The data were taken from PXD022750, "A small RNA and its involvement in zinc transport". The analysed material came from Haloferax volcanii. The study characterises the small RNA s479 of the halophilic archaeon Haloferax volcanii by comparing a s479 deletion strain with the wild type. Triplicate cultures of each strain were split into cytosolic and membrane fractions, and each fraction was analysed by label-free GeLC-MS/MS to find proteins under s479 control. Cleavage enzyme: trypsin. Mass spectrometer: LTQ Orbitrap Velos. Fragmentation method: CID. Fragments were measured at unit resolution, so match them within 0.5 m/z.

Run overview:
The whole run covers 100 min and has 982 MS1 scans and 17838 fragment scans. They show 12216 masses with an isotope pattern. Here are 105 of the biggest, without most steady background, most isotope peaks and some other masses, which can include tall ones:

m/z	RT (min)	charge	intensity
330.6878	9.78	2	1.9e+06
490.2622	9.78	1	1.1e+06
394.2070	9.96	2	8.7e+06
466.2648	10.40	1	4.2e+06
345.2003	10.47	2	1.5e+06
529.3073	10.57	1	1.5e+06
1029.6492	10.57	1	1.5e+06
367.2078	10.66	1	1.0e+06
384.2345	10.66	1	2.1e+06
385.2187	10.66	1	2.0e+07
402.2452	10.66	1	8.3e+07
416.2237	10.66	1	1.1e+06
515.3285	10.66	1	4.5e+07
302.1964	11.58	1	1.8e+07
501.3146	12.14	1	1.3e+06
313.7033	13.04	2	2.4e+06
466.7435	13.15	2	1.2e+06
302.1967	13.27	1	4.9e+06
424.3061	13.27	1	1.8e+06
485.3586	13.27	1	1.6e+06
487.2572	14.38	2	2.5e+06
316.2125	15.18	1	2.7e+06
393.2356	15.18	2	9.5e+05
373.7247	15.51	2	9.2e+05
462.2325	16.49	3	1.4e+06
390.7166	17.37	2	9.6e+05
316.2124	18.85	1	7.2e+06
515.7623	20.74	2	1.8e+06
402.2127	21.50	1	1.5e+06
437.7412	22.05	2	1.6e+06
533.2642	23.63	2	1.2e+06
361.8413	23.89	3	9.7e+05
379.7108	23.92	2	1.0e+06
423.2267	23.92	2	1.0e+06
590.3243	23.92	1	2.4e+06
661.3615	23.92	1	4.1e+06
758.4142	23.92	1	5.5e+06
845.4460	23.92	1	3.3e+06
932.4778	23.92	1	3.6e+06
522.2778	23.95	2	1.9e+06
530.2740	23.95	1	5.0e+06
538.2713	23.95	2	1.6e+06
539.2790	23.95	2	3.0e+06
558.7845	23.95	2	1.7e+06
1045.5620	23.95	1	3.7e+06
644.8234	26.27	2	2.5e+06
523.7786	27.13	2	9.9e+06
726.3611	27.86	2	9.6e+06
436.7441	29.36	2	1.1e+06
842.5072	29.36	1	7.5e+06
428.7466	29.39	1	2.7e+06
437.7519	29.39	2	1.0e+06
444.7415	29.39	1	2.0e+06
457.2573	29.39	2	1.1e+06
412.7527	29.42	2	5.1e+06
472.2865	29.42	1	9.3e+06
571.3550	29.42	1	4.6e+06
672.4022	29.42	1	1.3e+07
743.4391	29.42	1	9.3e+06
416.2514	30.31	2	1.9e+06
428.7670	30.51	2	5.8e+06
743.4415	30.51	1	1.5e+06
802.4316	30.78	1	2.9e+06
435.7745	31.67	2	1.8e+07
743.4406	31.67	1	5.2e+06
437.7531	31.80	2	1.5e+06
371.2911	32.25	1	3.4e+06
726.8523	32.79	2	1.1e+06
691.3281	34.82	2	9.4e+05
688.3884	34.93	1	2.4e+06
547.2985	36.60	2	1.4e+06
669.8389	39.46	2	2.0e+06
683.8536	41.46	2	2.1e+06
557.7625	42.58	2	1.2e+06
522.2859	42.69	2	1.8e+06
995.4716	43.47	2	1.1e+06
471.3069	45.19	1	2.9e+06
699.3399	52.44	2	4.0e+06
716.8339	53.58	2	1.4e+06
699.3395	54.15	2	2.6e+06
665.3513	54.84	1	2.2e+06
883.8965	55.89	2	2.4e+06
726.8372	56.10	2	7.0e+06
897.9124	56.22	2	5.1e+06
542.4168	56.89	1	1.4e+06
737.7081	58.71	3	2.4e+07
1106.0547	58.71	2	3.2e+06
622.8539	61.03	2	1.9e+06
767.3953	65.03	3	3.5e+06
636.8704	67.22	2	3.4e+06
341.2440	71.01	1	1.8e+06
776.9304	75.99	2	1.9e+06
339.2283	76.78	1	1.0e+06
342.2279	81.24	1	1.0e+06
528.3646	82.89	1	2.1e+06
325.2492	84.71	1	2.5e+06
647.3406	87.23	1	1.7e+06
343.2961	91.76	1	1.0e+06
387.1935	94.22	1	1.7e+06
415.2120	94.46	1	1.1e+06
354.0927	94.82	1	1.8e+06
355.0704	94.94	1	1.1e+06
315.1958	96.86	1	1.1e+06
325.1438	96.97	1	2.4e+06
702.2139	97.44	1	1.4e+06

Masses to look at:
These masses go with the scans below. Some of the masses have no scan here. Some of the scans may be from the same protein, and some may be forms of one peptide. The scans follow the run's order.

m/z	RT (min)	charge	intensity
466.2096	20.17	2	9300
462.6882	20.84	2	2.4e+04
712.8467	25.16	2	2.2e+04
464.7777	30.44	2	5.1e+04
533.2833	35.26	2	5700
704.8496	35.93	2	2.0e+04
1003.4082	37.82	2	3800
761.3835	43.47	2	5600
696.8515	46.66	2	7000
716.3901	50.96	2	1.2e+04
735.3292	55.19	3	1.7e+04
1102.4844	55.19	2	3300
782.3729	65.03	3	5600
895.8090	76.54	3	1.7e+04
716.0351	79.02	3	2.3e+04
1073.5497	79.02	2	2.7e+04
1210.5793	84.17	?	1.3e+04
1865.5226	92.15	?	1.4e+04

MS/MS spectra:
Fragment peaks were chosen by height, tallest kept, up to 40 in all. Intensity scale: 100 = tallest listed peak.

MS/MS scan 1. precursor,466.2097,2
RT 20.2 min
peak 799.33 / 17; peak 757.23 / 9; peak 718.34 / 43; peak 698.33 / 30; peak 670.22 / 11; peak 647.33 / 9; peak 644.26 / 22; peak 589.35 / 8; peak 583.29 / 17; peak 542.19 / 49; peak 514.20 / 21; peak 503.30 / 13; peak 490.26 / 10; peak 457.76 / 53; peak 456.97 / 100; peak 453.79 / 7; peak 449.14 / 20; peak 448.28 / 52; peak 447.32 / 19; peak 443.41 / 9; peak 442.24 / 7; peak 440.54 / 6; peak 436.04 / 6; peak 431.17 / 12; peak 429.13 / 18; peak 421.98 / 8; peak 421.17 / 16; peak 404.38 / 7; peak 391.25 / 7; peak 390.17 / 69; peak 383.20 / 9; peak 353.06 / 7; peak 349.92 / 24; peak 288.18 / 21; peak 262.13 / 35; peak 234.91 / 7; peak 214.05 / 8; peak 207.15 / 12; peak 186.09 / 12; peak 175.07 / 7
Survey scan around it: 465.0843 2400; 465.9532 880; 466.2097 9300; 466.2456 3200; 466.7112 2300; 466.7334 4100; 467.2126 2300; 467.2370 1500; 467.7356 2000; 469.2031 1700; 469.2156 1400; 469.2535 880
Peak assignments: y1 +R (175.07) | y2 +S (262.13) | y3 +Q (390.17) | y4 +I (503.30) | y6++ +SD (353.06) | b4 (429.13) | b5 +I (542.19) | b6 +Q (670.22) | b7 +S (757.23) | a5 (514.20) | precursor-H2O++ (456.97) | y3 13C (391.25)
Proposed sequence: (-17.03)-QDSDIQSR
Probability correct: 70%
Lower-ranked matches: none found
From: Basic amino acid ABC transporter substrate-binding protein (JK351_13415, A0A8T5C4B6), if the peptide is right

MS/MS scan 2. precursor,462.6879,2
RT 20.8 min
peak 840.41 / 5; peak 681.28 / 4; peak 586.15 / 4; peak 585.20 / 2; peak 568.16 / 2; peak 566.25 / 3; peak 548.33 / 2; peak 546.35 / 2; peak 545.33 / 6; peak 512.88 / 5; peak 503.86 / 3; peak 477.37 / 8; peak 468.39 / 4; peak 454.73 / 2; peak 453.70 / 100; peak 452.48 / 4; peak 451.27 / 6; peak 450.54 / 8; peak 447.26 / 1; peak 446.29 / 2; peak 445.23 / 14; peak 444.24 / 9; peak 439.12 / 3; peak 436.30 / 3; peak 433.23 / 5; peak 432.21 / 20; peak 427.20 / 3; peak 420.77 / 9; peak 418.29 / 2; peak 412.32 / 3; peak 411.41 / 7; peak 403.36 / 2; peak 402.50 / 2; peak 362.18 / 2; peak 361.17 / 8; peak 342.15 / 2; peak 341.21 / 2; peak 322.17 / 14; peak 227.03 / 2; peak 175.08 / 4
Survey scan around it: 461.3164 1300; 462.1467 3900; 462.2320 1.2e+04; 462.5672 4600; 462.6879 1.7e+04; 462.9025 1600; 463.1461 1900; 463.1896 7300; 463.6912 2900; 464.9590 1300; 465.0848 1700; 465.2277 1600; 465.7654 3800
Peak assignments: y1 +R (175.08) | y2 +F (322.17) | y3 +E (451.27) | y4 +D (566.25) | y5 +D (681.28) | b2-NH3 (227.03) | b3-NH3 (342.15) | b5-H2O (585.20) | b5-NH3 (586.15) | precursor-H2O++ (453.70)
Proposed sequence: QDDDEFR
Probability correct: 99%
Lower-ranked matches: none found
From: Basic amino acid ABC transporter substrate-binding protein (JK351_13415, A0A8T5C4B6)

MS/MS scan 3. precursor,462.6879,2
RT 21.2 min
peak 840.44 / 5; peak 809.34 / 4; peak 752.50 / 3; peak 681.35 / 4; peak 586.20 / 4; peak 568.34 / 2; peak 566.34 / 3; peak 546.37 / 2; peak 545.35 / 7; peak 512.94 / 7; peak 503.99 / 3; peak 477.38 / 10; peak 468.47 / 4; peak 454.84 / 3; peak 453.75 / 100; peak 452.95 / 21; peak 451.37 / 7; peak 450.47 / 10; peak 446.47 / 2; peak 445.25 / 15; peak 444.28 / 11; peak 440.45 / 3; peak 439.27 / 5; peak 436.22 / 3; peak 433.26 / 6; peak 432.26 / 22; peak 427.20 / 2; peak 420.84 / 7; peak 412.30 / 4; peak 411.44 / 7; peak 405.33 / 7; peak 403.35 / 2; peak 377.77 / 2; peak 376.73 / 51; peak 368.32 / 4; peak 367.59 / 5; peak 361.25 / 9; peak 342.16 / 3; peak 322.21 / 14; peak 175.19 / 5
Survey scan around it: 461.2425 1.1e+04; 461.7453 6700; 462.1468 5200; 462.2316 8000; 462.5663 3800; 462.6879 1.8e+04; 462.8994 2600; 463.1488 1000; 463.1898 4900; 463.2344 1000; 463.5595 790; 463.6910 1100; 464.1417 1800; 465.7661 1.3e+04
The same precursor as scan 2 and at about the same time. Shared peaks include that scan's y1, y2, y4 and y5.
Peak assignments: y1 +R (175.19) | y2 +F (322.21) | y4 +DE (566.34) | y5 +D (681.35) | b3-NH3 (342.16) | b5-NH3 (586.20) | precursor-H2O++ (453.75)
Proposed sequence: QDDDEFR
Probability correct: 99%
Lower-ranked matches: none found
From: Basic amino acid ABC transporter substrate-binding protein (JK351_13415, A0A8T5C4B6)

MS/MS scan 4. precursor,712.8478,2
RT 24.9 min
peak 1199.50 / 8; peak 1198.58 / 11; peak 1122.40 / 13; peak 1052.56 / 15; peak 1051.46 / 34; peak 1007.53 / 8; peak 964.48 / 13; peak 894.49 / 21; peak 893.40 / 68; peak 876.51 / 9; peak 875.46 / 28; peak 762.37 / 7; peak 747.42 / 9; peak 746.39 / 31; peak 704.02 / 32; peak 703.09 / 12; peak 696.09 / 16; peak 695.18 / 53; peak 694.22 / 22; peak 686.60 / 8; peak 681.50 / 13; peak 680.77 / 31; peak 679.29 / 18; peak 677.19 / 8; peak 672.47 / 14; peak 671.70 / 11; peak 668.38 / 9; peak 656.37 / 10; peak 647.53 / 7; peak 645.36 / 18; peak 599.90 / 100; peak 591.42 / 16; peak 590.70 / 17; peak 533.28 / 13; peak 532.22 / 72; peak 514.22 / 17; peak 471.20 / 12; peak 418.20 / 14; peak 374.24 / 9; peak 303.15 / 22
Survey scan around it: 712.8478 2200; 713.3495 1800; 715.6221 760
Peak assignments: y2 +QR (303.15) | y3 +D (418.20) | y5 +IN (645.36) | y6 +T (746.39) | y7 +M(+15.99) (893.40) | y8 +A (964.48) | y9 +S (1051.46) | y10 +M(+15.99) (1198.58) | y10++ (599.90) | y11++ +I (656.37) | b3 +IIM(+15.99) (374.24) | b6 +SAM(+15.99) (679.29) | b9 +TIN (1007.53) | b10 +D (1122.40) | y10-H2O++ (590.70) | y11-H2O++ (647.53) | b7-H2O (762.37) | b8-H2O (875.46) | b5-H2O or y4-H2O (514.22) | y4 or b5 (532.22) | precursor-H2O++ (704.02) | y6 13C (747.42) | b8-H2O 13C (876.51) | y7 13C (894.49) | y9 13C (1052.56) | y10 13C (1199.50)
Proposed sequence: IIM(+15.99)SAM(+15.99)TINDQR
Probability correct: 99%
Lower-ranked matches: none found
From: Basic amino acid ABC transporter substrate-binding protein (JK351_13415, A0A8T5C4B6)

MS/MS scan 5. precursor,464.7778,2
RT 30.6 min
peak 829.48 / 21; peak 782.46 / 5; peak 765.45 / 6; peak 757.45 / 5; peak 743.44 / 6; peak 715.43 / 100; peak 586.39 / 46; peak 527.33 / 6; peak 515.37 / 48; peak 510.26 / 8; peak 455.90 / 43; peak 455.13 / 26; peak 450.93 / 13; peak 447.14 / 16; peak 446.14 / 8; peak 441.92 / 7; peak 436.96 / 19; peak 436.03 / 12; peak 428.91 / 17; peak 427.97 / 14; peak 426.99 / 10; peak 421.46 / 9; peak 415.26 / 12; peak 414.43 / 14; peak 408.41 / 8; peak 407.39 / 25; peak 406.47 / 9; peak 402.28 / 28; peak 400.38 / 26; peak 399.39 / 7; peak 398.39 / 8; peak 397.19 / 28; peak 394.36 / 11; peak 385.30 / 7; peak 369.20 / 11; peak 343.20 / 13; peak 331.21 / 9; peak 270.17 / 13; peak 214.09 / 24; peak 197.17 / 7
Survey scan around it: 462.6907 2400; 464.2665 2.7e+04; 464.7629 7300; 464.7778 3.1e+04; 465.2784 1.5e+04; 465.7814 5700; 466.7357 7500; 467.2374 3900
Peak assignments: y3 +AIK (331.21) | y4 +A (402.28) | y5 +L (515.37) | y6 +A (586.39) | y7 +E (715.43) | y8 +N (829.48) | b2 +VN (214.09) | b3 +E (343.20) | b5 +AL (527.33) | b8 +AAI (782.46) | y4-NH3 (385.30) | b2-NH3 (197.17) | b4-NH3 (397.19) | b5-NH3 (510.26) | b8-NH3 (765.45) | precursor-H2O++ (455.90) | b4-NH3 13C (398.39)
Proposed sequence: VNEALAAIK
Probability correct: 99%
Lower-ranked matches: none found
From: Basic amino acid ABC transporter substrate-binding protein (JK351_13415, A0A8T5C4B6)

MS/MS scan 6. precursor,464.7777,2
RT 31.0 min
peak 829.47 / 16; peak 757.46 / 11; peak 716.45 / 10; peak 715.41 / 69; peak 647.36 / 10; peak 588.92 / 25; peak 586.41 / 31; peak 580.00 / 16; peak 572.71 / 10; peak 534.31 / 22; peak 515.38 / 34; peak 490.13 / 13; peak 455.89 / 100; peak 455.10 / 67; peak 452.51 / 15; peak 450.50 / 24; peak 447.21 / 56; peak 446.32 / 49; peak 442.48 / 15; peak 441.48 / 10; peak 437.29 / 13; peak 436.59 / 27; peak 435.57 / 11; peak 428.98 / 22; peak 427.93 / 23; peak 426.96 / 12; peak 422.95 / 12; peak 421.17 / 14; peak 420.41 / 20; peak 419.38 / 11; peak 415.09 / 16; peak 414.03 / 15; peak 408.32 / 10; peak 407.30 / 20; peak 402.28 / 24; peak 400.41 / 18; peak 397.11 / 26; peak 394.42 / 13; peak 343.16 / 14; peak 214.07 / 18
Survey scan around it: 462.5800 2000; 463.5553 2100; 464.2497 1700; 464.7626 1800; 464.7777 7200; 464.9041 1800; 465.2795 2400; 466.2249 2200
The same precursor as scan 5 and at about the same time. The peaks in common include that scan's b2, b3, y4, y5, y6, y7 and y8.
Peak assignments: y4 (402.28) | y5 +L (515.38) | y6 +A (586.41) | y7 +E (715.41) | y8 +N (829.47) | b2 +VN (214.07) | b3 +E (343.16) | b4-NH3 (397.11) | precursor-H2O++ (455.89) | y7 13C (716.45)
Proposed sequence: VNEALAAIK
Probability correct: 99%
Lower-ranked matches: none found
From: Basic amino acid ABC transporter substrate-binding protein (JK351_13415, A0A8T5C4B6)

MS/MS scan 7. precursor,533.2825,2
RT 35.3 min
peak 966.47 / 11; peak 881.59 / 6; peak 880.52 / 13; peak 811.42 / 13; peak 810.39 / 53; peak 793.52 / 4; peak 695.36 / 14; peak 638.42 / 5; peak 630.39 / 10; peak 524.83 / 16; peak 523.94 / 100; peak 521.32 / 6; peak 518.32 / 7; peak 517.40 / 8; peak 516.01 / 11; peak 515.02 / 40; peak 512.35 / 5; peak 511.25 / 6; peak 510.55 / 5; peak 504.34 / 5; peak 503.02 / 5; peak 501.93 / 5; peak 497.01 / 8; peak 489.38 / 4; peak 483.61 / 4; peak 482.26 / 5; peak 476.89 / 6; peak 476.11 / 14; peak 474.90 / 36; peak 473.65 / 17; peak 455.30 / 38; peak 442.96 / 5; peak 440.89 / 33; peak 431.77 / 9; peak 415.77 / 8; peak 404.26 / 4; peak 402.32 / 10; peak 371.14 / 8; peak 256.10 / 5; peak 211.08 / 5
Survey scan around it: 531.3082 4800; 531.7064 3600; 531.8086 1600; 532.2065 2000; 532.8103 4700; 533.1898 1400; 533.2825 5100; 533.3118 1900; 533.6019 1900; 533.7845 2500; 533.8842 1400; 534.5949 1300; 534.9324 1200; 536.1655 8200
Peak assignments: y6 (638.42) | y7 +G (695.36) | y8 +N(+0.98) (810.39) | y9++ +V (455.30) | y10 +G (966.47) | b3 +VGV (256.10) | b4 +N(+0.98) (371.14) | y10-H2O++ (474.90) | b7-H2O (630.39) | precursor-H2O++ (523.94) | y8 13C (811.42)
Proposed sequence: VGVN(+0.98)GYGTIGK
Probability correct: 99%
Lower-ranked matches: none found
From: Glyceraldehyde-3-phosphate dehydrogenase (gap, A0A8T5C9X9)

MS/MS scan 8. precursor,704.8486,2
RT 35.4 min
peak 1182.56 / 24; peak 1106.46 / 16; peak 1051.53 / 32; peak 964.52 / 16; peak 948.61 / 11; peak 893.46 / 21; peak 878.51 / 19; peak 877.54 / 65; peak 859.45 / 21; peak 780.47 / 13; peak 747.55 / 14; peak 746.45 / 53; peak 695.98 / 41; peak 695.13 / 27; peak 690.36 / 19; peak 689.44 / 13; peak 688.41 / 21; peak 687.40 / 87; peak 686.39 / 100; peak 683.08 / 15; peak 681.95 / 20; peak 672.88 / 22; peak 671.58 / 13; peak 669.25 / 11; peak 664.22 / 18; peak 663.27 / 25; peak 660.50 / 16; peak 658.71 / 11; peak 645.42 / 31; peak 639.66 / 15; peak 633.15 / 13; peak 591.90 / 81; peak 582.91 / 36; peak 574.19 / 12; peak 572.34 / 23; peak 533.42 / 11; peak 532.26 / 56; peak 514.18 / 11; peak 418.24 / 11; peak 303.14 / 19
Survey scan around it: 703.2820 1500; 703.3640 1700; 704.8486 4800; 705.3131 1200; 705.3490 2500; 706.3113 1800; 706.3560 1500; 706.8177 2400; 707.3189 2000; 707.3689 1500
Relative to scan 4, this peptide measures about 16.00 Da lighter. Recurring here: scan 4's y2, y3, y5, y6, y7, y8 and y9. Moved by the same mass, divided by the ion's charge: scan 4's b6 to 663.27, b10 to 1106.46, y10 to 1182.56, y10++ to 591.90.
Peak assignments: y2 +QR (303.14) | y3 +D (418.24) | y4 +N (532.26) | y5 +I (645.42) | y6 +T (746.45) | y7 +M(+15.99) (893.46) | y8 +A (964.52) | y9 +S (1051.53) | y10 +M (1182.56) | y10++ (591.90) | b6 (663.27) | b8 +TI (877.54) | b10 +ND (1106.46) | y10-H2O++ (582.91) | b8-H2O (859.45) | precursor-H2O++ (695.98) | y4 13C (533.42) | y6 13C (747.55) | b8 13C (878.51)
Proposed sequence: IIMSAM(+15.99)TINDQR
Probability correct: 99%
Lower-ranked matches: none found
From: Basic amino acid ABC transporter substrate-binding protein (JK351_13415, A0A8T5C4B6)

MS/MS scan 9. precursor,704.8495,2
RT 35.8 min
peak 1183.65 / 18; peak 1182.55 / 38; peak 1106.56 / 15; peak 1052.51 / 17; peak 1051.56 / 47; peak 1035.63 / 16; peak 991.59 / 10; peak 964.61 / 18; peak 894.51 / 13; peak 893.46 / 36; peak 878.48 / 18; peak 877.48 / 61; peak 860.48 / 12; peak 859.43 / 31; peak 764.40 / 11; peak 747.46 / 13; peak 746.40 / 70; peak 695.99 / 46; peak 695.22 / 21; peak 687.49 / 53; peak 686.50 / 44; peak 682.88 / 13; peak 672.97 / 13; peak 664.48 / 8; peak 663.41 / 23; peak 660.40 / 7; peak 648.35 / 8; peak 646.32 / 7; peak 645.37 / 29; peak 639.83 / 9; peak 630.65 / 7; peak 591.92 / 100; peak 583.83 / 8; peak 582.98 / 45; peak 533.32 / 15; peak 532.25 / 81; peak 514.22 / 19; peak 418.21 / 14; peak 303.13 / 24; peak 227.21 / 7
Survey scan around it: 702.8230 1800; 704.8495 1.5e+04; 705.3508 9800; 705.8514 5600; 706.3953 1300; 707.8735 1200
The same precursor as scan 8 and at about the same time. Recurring here: scan 8's y4, y5, y6, y7, y8, y9, y10 and y10++.
Peak assignments: y2 +QR (303.13) | y3 +D (418.21) | y4 +N (532.25) | y5 +I (645.37) | y6 +T (746.40) | y7 +M(+15.99) (893.46) | y8 +A (964.61) | y9 +S (1051.56) | y10 +M (1182.55) | y10++ (591.92) | y11++ +I (648.35) | b2 +II (227.21) | b6 (663.41) | b7 +T (764.40) | b8 +I (877.48) | b9 +N (991.59) | b10 +D (1106.56) | y4-H2O (514.22) | y10-H2O++ (582.98) | b8-H2O (859.43) | precursor-H2O++ (695.99) | y4 13C (533.32) | b6 13C (664.48) | y6 13C (747.46) | b8-H2O 13C (860.48) | b8 13C (878.48) | y7 13C (894.51) | y9 13C (1052.51) | y10 13C (1183.65)
Proposed sequence: IIMSAM(+15.99)TINDQR
Probability correct: 99%
Lower-ranked matches: none found
From: Basic amino acid ABC transporter substrate-binding protein (JK351_13415, A0A8T5C4B6)

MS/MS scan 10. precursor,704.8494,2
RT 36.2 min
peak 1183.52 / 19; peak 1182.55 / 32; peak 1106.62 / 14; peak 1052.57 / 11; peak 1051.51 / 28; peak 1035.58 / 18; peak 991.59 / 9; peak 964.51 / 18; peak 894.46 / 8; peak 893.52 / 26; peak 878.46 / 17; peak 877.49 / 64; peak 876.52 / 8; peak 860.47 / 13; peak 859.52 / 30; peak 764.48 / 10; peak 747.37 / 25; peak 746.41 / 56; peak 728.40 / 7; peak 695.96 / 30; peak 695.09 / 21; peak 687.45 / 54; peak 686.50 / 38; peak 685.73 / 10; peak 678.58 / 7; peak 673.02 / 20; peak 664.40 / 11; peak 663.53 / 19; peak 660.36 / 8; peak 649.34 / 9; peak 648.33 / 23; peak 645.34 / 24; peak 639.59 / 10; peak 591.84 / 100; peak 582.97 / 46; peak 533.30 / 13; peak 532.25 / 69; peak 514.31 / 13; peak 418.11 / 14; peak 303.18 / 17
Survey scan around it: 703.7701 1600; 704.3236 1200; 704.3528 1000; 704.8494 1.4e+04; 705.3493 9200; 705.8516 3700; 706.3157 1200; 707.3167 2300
The same precursor as scan 9 and at about the same time. Recurring here: scan 9's y5, y6, y7, y8, y9, y10, y10++ and y11++.
Peak assignments: y2 +QR (303.18) | y3 +D (418.11) | y4 +N (532.25) | y5 +I (645.34) | y6 +T (746.41) | y7 +M(+15.99) (893.52) | y8 +A (964.51) | y9 +S (1051.51) | y10 +M (1182.55) | y10++ (591.84) | y11++ +I (648.33) | b7 (764.48) | b8 +I (877.49) | b9 +N (991.59) | b10 +D (1106.62) | y4-H2O (514.31) | y6-H2O (728.40) | y7-NH3 (876.52) | y10-H2O++ (582.97) | b8-H2O (859.52) | precursor-H2O++ (695.96) | y4 13C (533.30) | y6 13C (747.37) | b8-H2O 13C (860.47) | b8 13C (878.46) | y7 13C (894.46) | y9 13C (1052.57) | y10 13C (1183.52)
Proposed sequence: IIMSAM(+15.99)TINDQR
Probability correct: 98%
Lower-ranked matches: none found
From: Basic amino acid ABC transporter substrate-binding protein (JK351_13415, A0A8T5C4B6)

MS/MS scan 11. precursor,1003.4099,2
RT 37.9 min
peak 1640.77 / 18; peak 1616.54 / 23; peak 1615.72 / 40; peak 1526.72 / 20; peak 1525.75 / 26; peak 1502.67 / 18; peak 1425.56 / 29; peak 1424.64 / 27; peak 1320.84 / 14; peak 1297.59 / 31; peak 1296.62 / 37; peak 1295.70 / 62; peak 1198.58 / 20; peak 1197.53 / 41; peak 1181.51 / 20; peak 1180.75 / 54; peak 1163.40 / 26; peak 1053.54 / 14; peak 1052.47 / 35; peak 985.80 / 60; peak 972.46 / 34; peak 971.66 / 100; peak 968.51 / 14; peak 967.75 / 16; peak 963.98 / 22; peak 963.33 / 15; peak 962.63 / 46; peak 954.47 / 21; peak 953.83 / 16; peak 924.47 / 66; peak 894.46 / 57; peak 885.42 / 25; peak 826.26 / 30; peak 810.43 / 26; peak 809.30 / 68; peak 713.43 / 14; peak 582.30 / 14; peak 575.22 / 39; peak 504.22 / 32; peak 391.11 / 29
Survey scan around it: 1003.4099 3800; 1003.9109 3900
Peak assignments: y3 +TDR (391.11) | y4 +L (504.22) | y5 +A (575.22) | y7 +SM(+15.99) (809.30) | y8 +D (924.47) | y9 +Q (1052.47) | y10 +Q (1180.75) | y11 +D (1295.70) | y12 +E (1424.64) | y13 +T (1525.75) | y14 +D (1640.77) | y15++ +F (894.46) | y16++ +M(+15.99) (967.75) | b5 (582.30) | b7 +ED (826.26) | b8 +Q (954.47) | b10 +QD (1197.53) | b13 +SM(+15.99)A (1502.67) | b14 +L (1615.72) | y10-NH3 (1163.40) | y15-H2O++ (885.42) | y7 13C (810.43) | y9 13C (1053.54) | b10 13C (1198.58) | y11 13C (1296.62) | y12 13C (1425.56) | y13 13C (1526.72) | b14 13C (1616.54)
Proposed sequence: AM(+15.99)FDTEDQQDSM(+15.99)ALTDR
Probability correct: 99%
Lower-ranked matches: none found
From: Glyceraldehyde-3-phosphate dehydrogenase (gap, A0A8T5C9X9)

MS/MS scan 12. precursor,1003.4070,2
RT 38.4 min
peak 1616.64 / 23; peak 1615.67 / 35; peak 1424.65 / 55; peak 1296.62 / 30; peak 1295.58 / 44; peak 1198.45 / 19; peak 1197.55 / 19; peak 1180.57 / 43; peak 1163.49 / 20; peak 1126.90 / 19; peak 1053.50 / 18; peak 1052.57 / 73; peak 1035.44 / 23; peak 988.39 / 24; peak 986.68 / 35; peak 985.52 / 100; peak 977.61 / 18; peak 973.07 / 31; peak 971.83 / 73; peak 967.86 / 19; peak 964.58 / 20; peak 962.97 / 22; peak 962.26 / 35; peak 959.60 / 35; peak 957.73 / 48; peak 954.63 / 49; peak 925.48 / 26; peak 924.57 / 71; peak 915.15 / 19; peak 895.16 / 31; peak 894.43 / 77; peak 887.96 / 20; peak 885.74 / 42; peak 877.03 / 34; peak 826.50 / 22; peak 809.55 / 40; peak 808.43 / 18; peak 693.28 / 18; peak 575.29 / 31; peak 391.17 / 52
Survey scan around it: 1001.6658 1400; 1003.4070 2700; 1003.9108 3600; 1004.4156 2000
The same precursor as scan 11 and at about the same time. Recurring here: scan 11's y7, y8, y9, y10, y11, y12, y15++ and y16++.
Peak assignments: y3 +TDR (391.17) | y5 +AL (575.29) | y7 +SM(+15.99) (809.55) | y8 +D (924.57) | y9 +Q (1052.57) | y10 +Q (1180.57) | y11 +D (1295.58) | y12 +E (1424.65) | y15++ +FDT (894.43) | y16++ +M(+15.99) (967.86) | b7 (826.50) | b8 +Q (954.63) | b10 +QD (1197.55) | b14 (1615.67) | y9-NH3 (1035.44) | y10-NH3 (1163.49) | b6-H2O (693.28) | b7-H2O (808.43) | y8 13C (925.48) | y9 13C (1053.50) | y11 13C (1296.62) | b14 13C (1616.64)
Proposed sequence: AM(+15.99)FDTEDQQDSM(+15.99)ALTDR
Probability correct: 99%
Lower-ranked matches: none found
From: Glyceraldehyde-3-phosphate dehydrogenase (gap, A0A8T5C9X9)

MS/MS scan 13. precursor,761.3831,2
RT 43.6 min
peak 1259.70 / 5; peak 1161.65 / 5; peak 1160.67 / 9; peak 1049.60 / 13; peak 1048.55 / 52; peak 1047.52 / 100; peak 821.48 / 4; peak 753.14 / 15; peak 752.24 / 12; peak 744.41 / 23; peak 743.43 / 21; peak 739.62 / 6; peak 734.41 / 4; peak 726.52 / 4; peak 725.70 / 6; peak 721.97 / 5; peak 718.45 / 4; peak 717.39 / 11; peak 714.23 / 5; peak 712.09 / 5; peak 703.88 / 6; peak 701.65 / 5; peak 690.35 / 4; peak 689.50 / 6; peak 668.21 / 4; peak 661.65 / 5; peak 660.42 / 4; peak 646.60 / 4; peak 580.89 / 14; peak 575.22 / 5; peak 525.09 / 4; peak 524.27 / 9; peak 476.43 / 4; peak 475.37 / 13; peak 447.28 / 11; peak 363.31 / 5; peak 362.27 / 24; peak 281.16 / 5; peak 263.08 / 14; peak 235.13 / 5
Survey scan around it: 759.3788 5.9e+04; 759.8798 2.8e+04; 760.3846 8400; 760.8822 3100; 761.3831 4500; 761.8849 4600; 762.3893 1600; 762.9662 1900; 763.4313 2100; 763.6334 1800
Peak assignments: y5 (447.28) | y9 (821.48) | y11 +PE (1047.52) | y11++ (524.27) | y12 +I (1160.67) | y12++ (580.89) | y13 +V (1259.70) | y14++ +Y (712.09) | b2 +VY (263.08) | b3 +V (362.27) | b4 +I (475.37) | a2 (235.13) | precursor-H2O++ (752.24) | b3 13C (363.31) | b4 13C (476.43) | y11 13C (1048.55) | y12 13C (1161.65)
Proposed sequence: VYVIPEGM(+15.99)GIDGAGK
Probability correct: 90%
Lower-ranked matches: none found
From: Glyceraldehyde-3-phosphate dehydrogenase (gap, A0A8T5C9X9)

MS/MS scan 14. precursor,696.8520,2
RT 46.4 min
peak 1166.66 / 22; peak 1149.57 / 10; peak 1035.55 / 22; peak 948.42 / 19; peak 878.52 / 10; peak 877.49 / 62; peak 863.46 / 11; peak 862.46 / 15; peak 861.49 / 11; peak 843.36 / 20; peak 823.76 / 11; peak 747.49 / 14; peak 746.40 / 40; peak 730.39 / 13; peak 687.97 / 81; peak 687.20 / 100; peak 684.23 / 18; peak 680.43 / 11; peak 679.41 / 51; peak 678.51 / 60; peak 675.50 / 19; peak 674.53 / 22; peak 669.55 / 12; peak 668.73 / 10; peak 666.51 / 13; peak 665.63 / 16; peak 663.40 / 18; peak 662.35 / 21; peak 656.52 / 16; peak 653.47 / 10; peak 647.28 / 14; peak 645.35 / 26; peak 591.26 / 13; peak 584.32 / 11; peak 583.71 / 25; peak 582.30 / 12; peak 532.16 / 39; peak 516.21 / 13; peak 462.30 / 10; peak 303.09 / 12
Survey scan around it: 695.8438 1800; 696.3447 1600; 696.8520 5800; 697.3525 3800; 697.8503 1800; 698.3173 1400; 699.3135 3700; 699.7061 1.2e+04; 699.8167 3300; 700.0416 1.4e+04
Relative to scan 8, this peptide measures about 15.99 Da lighter. The peaks in common include scan 8's y2, y4, y5 and y6. Moved by the same mass: that scan's b6 to 647.28, b8 to 861.49, y7 to 877.49, y8 to 948.42, y9 to 1035.55.
Peak assignments: y2 +QR (303.09) | y4 +ND (532.16) | y5 +I (645.35) | y6 +T (746.40) | y7 +M (877.49) | y8 +A (948.42) | y9 +S (1035.55) | y10 +M (1166.66) | y10++ (583.71) | b5 (516.21) | b6 +M (647.28) | b8 +TI (861.49) | y10-NH3 (1149.57) | b7-H2O (730.39) | b8-H2O (843.36) | y6 13C (747.49) | y7 13C (878.52)
Proposed sequence: IIMSAMTINDQR
Probability correct: 99%
Lower-ranked matches: none found
From: Basic amino acid ABC transporter substrate-binding protein (JK351_13415, A0A8T5C4B6)

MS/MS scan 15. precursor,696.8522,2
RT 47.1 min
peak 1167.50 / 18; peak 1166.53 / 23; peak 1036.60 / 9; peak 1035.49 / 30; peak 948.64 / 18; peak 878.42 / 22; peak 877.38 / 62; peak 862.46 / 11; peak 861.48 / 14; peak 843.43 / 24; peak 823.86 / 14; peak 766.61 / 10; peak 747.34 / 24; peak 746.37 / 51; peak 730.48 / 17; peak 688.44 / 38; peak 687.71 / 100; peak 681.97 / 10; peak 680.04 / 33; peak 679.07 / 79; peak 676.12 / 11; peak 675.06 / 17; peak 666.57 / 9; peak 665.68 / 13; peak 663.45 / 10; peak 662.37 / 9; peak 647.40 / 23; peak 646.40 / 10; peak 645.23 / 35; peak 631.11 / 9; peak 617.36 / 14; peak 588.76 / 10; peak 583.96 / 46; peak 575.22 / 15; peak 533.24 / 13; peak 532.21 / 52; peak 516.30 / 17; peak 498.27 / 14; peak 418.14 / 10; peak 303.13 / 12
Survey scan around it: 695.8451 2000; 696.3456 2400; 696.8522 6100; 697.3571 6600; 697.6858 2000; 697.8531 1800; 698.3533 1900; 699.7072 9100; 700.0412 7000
Same precursor as scan 14. Shared peaks include scan 14's y2, y4, y5, y6, y7, y9, y10 and y10++.
Peak assignments: y2 +QR (303.13) | y3 +D (418.14) | y4 +N (532.21) | y5 +I (645.23) | y6 +T (746.37) | y7 +M (877.38) | y9 +SA (1035.49) | y10 +M (1166.53) | y10++ (583.96) | b5 (516.30) | b6 +M (647.40) | b8 +TI (861.48) | b5-H2O (498.27) | b8-H2O (843.43) | precursor-H2O++ (687.71) | y4 13C (533.24) | y5 13C (646.40) | y6 13C (747.34) | y7 13C (878.42) | y9 13C (1036.60) | y10 13C (1167.50)
Proposed sequence: IIMSAMTINDQR
Probability correct: 99%
Lower-ranked matches: none found
From: Basic amino acid ABC transporter substrate-binding protein (JK351_13415, A0A8T5C4B6)

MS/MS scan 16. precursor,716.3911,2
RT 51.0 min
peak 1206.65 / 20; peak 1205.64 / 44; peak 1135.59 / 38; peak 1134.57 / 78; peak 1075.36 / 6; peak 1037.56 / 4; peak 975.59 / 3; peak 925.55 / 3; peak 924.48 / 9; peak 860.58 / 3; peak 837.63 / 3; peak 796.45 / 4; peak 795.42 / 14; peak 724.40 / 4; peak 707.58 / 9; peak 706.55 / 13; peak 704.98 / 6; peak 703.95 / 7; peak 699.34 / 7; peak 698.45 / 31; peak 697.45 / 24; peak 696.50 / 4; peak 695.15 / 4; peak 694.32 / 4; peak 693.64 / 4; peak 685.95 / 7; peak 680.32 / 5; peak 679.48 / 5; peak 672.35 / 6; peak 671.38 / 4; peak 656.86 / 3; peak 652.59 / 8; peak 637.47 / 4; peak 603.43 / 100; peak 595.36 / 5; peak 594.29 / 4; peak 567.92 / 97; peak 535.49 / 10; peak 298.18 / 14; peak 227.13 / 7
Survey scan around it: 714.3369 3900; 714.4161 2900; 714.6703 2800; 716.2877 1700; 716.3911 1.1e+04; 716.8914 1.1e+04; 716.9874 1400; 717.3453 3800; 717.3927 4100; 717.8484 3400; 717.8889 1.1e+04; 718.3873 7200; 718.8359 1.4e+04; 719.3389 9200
Peak assignments: y5 (595.36) | y6 +E (724.40) | y7 +A (795.42) | y8 +E (924.48) | y9 +L (1037.56) | y10 +P (1134.57) | y10++ (567.92) | y11 +A (1205.64) | y11++ (603.43) | b2 +II (227.13) | b3 +A (298.18) | b6 +PLE (637.47) | b8 +AE (837.63) | y11-H2O++ (594.29) | y7 13C (796.45) | y8 13C (925.55) | y10 13C (1135.59) | y11 13C (1206.65)
Proposed sequence: IIAPLEAEYGVEK
Probability correct: 99%
Lower-ranked matches: none found
From: Glyceraldehyde-3-phosphate dehydrogenase (gap, A0A8T5C9X9)

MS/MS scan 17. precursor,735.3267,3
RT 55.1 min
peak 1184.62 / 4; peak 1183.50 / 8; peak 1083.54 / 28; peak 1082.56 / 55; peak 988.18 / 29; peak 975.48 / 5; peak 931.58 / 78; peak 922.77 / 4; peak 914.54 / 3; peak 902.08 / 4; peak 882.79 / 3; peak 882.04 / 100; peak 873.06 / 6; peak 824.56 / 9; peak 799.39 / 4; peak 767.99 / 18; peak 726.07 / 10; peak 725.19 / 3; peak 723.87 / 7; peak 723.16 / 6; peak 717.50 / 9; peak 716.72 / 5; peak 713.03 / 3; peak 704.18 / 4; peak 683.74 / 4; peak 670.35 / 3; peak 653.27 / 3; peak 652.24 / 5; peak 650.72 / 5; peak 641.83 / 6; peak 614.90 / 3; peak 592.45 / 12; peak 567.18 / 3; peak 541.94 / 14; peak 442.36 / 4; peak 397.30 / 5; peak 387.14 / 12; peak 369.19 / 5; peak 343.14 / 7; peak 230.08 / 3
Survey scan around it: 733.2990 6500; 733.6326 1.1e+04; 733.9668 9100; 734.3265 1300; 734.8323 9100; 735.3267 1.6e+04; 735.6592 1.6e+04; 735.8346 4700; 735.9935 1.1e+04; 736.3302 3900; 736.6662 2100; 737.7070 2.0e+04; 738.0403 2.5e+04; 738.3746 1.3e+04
Peak assignments: y14++ (767.99) | y15++ +L (824.56) | y16++ +D (882.04) | y17++ +V (931.58) | y18++ +L (988.18) | b2 +DN (230.08) | b3 +L (343.14) | b4 +V (442.36) | b6 +DL (670.35) | y4-NH3 (387.14) | b6-H2O (652.24)
Proposed sequence: DNLVDLADTDHDPTDYDAAK
Probability correct: 90%
Lower-ranked matches: none found
From: 2-oxoacid:ferredoxin oxidoreductase subunit beta (G3A49_04440, A0A6C0UWU9)

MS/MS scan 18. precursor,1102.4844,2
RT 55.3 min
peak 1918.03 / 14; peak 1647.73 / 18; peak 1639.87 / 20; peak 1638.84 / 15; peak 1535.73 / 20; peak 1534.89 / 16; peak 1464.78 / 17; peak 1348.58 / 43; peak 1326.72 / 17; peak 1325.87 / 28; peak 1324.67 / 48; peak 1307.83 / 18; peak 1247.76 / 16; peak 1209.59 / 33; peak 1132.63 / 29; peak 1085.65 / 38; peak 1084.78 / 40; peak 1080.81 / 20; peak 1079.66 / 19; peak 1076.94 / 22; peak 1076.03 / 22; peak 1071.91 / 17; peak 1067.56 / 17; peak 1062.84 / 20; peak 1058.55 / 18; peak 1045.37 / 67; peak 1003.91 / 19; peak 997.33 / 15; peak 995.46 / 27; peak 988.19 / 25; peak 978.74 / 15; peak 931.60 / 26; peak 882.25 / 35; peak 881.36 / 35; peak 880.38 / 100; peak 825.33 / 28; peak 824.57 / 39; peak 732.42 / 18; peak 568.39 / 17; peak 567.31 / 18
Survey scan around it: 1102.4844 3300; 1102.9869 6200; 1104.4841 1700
Same neutral mass as scan 17, in a different charge state and at about the same time. Shared peaks include scan 17's y15++, y17++ and y18++.
Peak assignments: y5 (567.31) | y8 +PTD (880.38) | y9 +D (995.46) | y10 +H (1132.63) | y12 +TD (1348.58) | y13++ +D (732.42) | y15 +LA (1647.73) | y15++ (824.57) | y17++ +VD (931.60) | y18++ +L (988.19) | y19++ +N (1045.37) | b11 (1209.59) | b12 +D (1324.67) | y8 13C (881.36) | b12 13C (1325.87)
Proposed sequence: DNLVDLADTDHDPTDYDAAK
Probability correct: 99%
Lower-ranked matches: none found
From: 2-oxoacid:ferredoxin oxidoreductase subunit beta (G3A49_04440, A0A6C0UWU9)

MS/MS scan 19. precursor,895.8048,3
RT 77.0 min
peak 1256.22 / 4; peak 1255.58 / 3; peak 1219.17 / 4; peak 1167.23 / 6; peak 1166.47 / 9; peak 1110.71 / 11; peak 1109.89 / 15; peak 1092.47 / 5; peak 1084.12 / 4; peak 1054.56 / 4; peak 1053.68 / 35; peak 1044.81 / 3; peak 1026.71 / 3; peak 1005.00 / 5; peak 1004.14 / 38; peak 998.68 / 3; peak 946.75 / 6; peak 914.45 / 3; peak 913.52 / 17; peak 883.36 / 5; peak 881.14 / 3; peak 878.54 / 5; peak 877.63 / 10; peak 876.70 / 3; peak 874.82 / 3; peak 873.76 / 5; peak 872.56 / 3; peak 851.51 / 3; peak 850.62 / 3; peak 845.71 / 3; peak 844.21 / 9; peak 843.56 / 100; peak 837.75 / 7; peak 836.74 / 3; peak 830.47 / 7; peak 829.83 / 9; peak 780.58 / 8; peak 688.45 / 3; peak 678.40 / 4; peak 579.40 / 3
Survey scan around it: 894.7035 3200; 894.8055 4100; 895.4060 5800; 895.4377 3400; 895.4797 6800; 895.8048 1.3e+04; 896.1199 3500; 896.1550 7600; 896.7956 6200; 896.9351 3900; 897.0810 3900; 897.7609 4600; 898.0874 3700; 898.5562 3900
Peak assignments: y8 (913.52) | y9 +I (1026.71) | b7 (851.51) | b14++ (829.83) | b15-H2O++ (877.63) | y8 13C (914.45)
Proposed sequence: DLYLFQAIHQQSDVIPENVDAIR with an M+1 precursor
Probability correct: 25%
Lower-ranked matches: none found
From: Glyceraldehyde-3-phosphate dehydrogenase (gap, A0A8T5C9X9), if the peptide is right

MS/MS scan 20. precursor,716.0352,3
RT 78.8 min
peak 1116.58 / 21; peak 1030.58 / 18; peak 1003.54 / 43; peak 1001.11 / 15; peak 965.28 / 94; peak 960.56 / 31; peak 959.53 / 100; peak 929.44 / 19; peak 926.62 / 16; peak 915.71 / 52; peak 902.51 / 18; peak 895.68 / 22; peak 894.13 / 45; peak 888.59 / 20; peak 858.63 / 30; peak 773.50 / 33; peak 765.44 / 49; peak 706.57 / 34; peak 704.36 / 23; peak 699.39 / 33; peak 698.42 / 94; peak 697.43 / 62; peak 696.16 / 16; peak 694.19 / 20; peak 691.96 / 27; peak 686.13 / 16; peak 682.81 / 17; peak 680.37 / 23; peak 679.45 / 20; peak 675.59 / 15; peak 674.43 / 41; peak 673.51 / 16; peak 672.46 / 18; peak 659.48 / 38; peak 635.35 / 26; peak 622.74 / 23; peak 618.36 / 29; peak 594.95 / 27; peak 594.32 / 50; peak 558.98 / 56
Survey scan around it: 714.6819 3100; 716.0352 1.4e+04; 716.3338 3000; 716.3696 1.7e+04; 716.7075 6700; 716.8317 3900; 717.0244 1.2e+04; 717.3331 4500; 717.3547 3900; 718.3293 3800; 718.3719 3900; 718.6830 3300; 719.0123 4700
Peak assignments: y6 (674.43) | y7 +V (773.50) | y8 +E (902.51) | y9 +G (959.53) | y10 +A (1030.58) | y13++ +VDL (679.45) | b9 (888.59) | b10 +D (1003.54) | b11 +L (1116.58) | b11++ (558.98) | b12++ +A (594.32) | b13++ +G (622.74) | b18++ (915.71) | b19++ +V (965.28) | a7 (704.36) | y6 13C (675.59) | y9 13C (960.56)
Proposed sequence: SPLFSEAGVDLAGEVDELVAK
Probability correct: 90%
Lower-ranked matches: none found
From: Glyceraldehyde-3-phosphate dehydrogenase (gap, A0A8T5C9X9)

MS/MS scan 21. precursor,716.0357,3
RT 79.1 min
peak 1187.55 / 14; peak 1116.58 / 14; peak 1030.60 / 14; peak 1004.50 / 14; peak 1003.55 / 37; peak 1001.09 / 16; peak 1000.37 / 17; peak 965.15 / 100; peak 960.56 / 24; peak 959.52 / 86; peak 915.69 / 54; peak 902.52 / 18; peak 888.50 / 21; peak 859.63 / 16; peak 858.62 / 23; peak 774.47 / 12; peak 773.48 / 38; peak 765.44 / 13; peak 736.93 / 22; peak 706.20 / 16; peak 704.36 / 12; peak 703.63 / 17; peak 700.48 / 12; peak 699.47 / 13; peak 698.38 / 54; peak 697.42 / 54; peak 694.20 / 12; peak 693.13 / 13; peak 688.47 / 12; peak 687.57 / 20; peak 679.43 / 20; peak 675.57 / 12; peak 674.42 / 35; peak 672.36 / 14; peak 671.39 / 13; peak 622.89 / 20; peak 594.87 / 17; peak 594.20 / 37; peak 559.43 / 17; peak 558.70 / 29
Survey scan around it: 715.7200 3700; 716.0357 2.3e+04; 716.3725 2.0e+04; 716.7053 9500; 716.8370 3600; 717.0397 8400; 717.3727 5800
Same precursor as scan 20 and at about the same time. The peaks in common include scan 20's b18++, b19++, y6, y7, y8, y9, y10 and y13++.
Peak assignments: y5 (559.43) | y6 +D (674.42) | y7 +V (773.48) | y8 +E (902.52) | y9 +G (959.52) | y10 +A (1030.60) | y13++ +VDL (679.43) | b9 (888.50) | b10 +D (1003.55) | b11 +L (1116.58) | b12 +A (1187.55) | b12++ (594.20) | b13++ +G (622.89) | b14++ +E (687.57) | b15++ +V (736.93) | b18++ +DEL (915.69) | b19++ +V (965.15) | a7 (704.36) | y6 13C (675.57) | y7 13C (774.47) | y9 13C (960.56) | b10 13C (1004.50)
Proposed sequence: SPLFSEAGVDLAGEVDELVAK
Probability correct: 90%
Lower-ranked matches: none found
From: Glyceraldehyde-3-phosphate dehydrogenase (gap, A0A8T5C9X9)

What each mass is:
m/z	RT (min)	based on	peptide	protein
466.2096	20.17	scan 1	(-17.03)-QDSDIQSR (uncertain)	Basic amino acid ABC transporter substrate-binding protein (A0A8T5C4B6), if the peptide is right
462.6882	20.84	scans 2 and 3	QDDDEFR	Basic amino acid ABC transporter substrate-binding protein (A0A8T5C4B6)
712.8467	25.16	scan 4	IIM(+15.99)SAM(+15.99)TINDQR	Basic amino acid ABC transporter substrate-binding protein (A0A8T5C4B6)
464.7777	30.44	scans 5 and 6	VNEALAAIK	Basic amino acid ABC transporter substrate-binding protein (A0A8T5C4B6)
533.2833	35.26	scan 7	VGVN(+0.98)GYGTIGK	gap
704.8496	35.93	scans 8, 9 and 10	IIMSAM(+15.99)TINDQR	Basic amino acid ABC transporter substrate-binding protein (A0A8T5C4B6)
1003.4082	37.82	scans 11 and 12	AM(+15.99)FDTEDQQDSM(+15.99)ALTDR	gap
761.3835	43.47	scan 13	VYVIPEGM(+15.99)GIDGAGK	gap
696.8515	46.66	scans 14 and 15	IIMSAMTINDQR	Basic amino acid ABC transporter substrate-binding protein (A0A8T5C4B6)
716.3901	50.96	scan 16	IIAPLEAEYGVEK	gap
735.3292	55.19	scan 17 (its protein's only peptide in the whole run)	DNLVDLADTDHDPTDYDAAK	2-oxoacid:ferredoxin oxidoreductase subunit beta (A0A6C0UWU9) (rests on one peptide)
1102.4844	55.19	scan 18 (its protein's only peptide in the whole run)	DNLVDLADTDHDPTDYDAAK	2-oxoacid:ferredoxin oxidoreductase subunit beta (A0A6C0UWU9) (rests on one peptide)
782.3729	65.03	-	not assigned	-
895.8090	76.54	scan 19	DLYLFQAIHQQSDVIPENVDAIR with an M+1 precursor (only a guess)	gap, if the peptide is right
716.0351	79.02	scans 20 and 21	SPLFSEAGVDLAGEVDELVAK	gap
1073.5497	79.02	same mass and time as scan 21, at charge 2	SPLFSEAGVDLAGEVDELVAK	gap
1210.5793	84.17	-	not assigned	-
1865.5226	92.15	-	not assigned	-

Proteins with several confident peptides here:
- Scans 2, 3, 4, 5, 6, 8, 9, 10, 14 and 15: 3 peptides of Basic amino acid ABC transporter substrate-binding protein (JK351_13415, A0A8T5C4B6). These scans cover residues 120-131, 265-271 and 274-282 of its 297 residues. Scan 1 may belong here too.
- Scans 7, 11, 12, 13, 16, 20 and 21: 5 peptides of Glyceraldehyde-3-phosphate dehydrogenase (gap, A0A8T5C9X9). These scans cover residues 4-14, 58-78, 148-160, 247-261 and 315-331 of its 355 residues. Scan 19 may belong here too.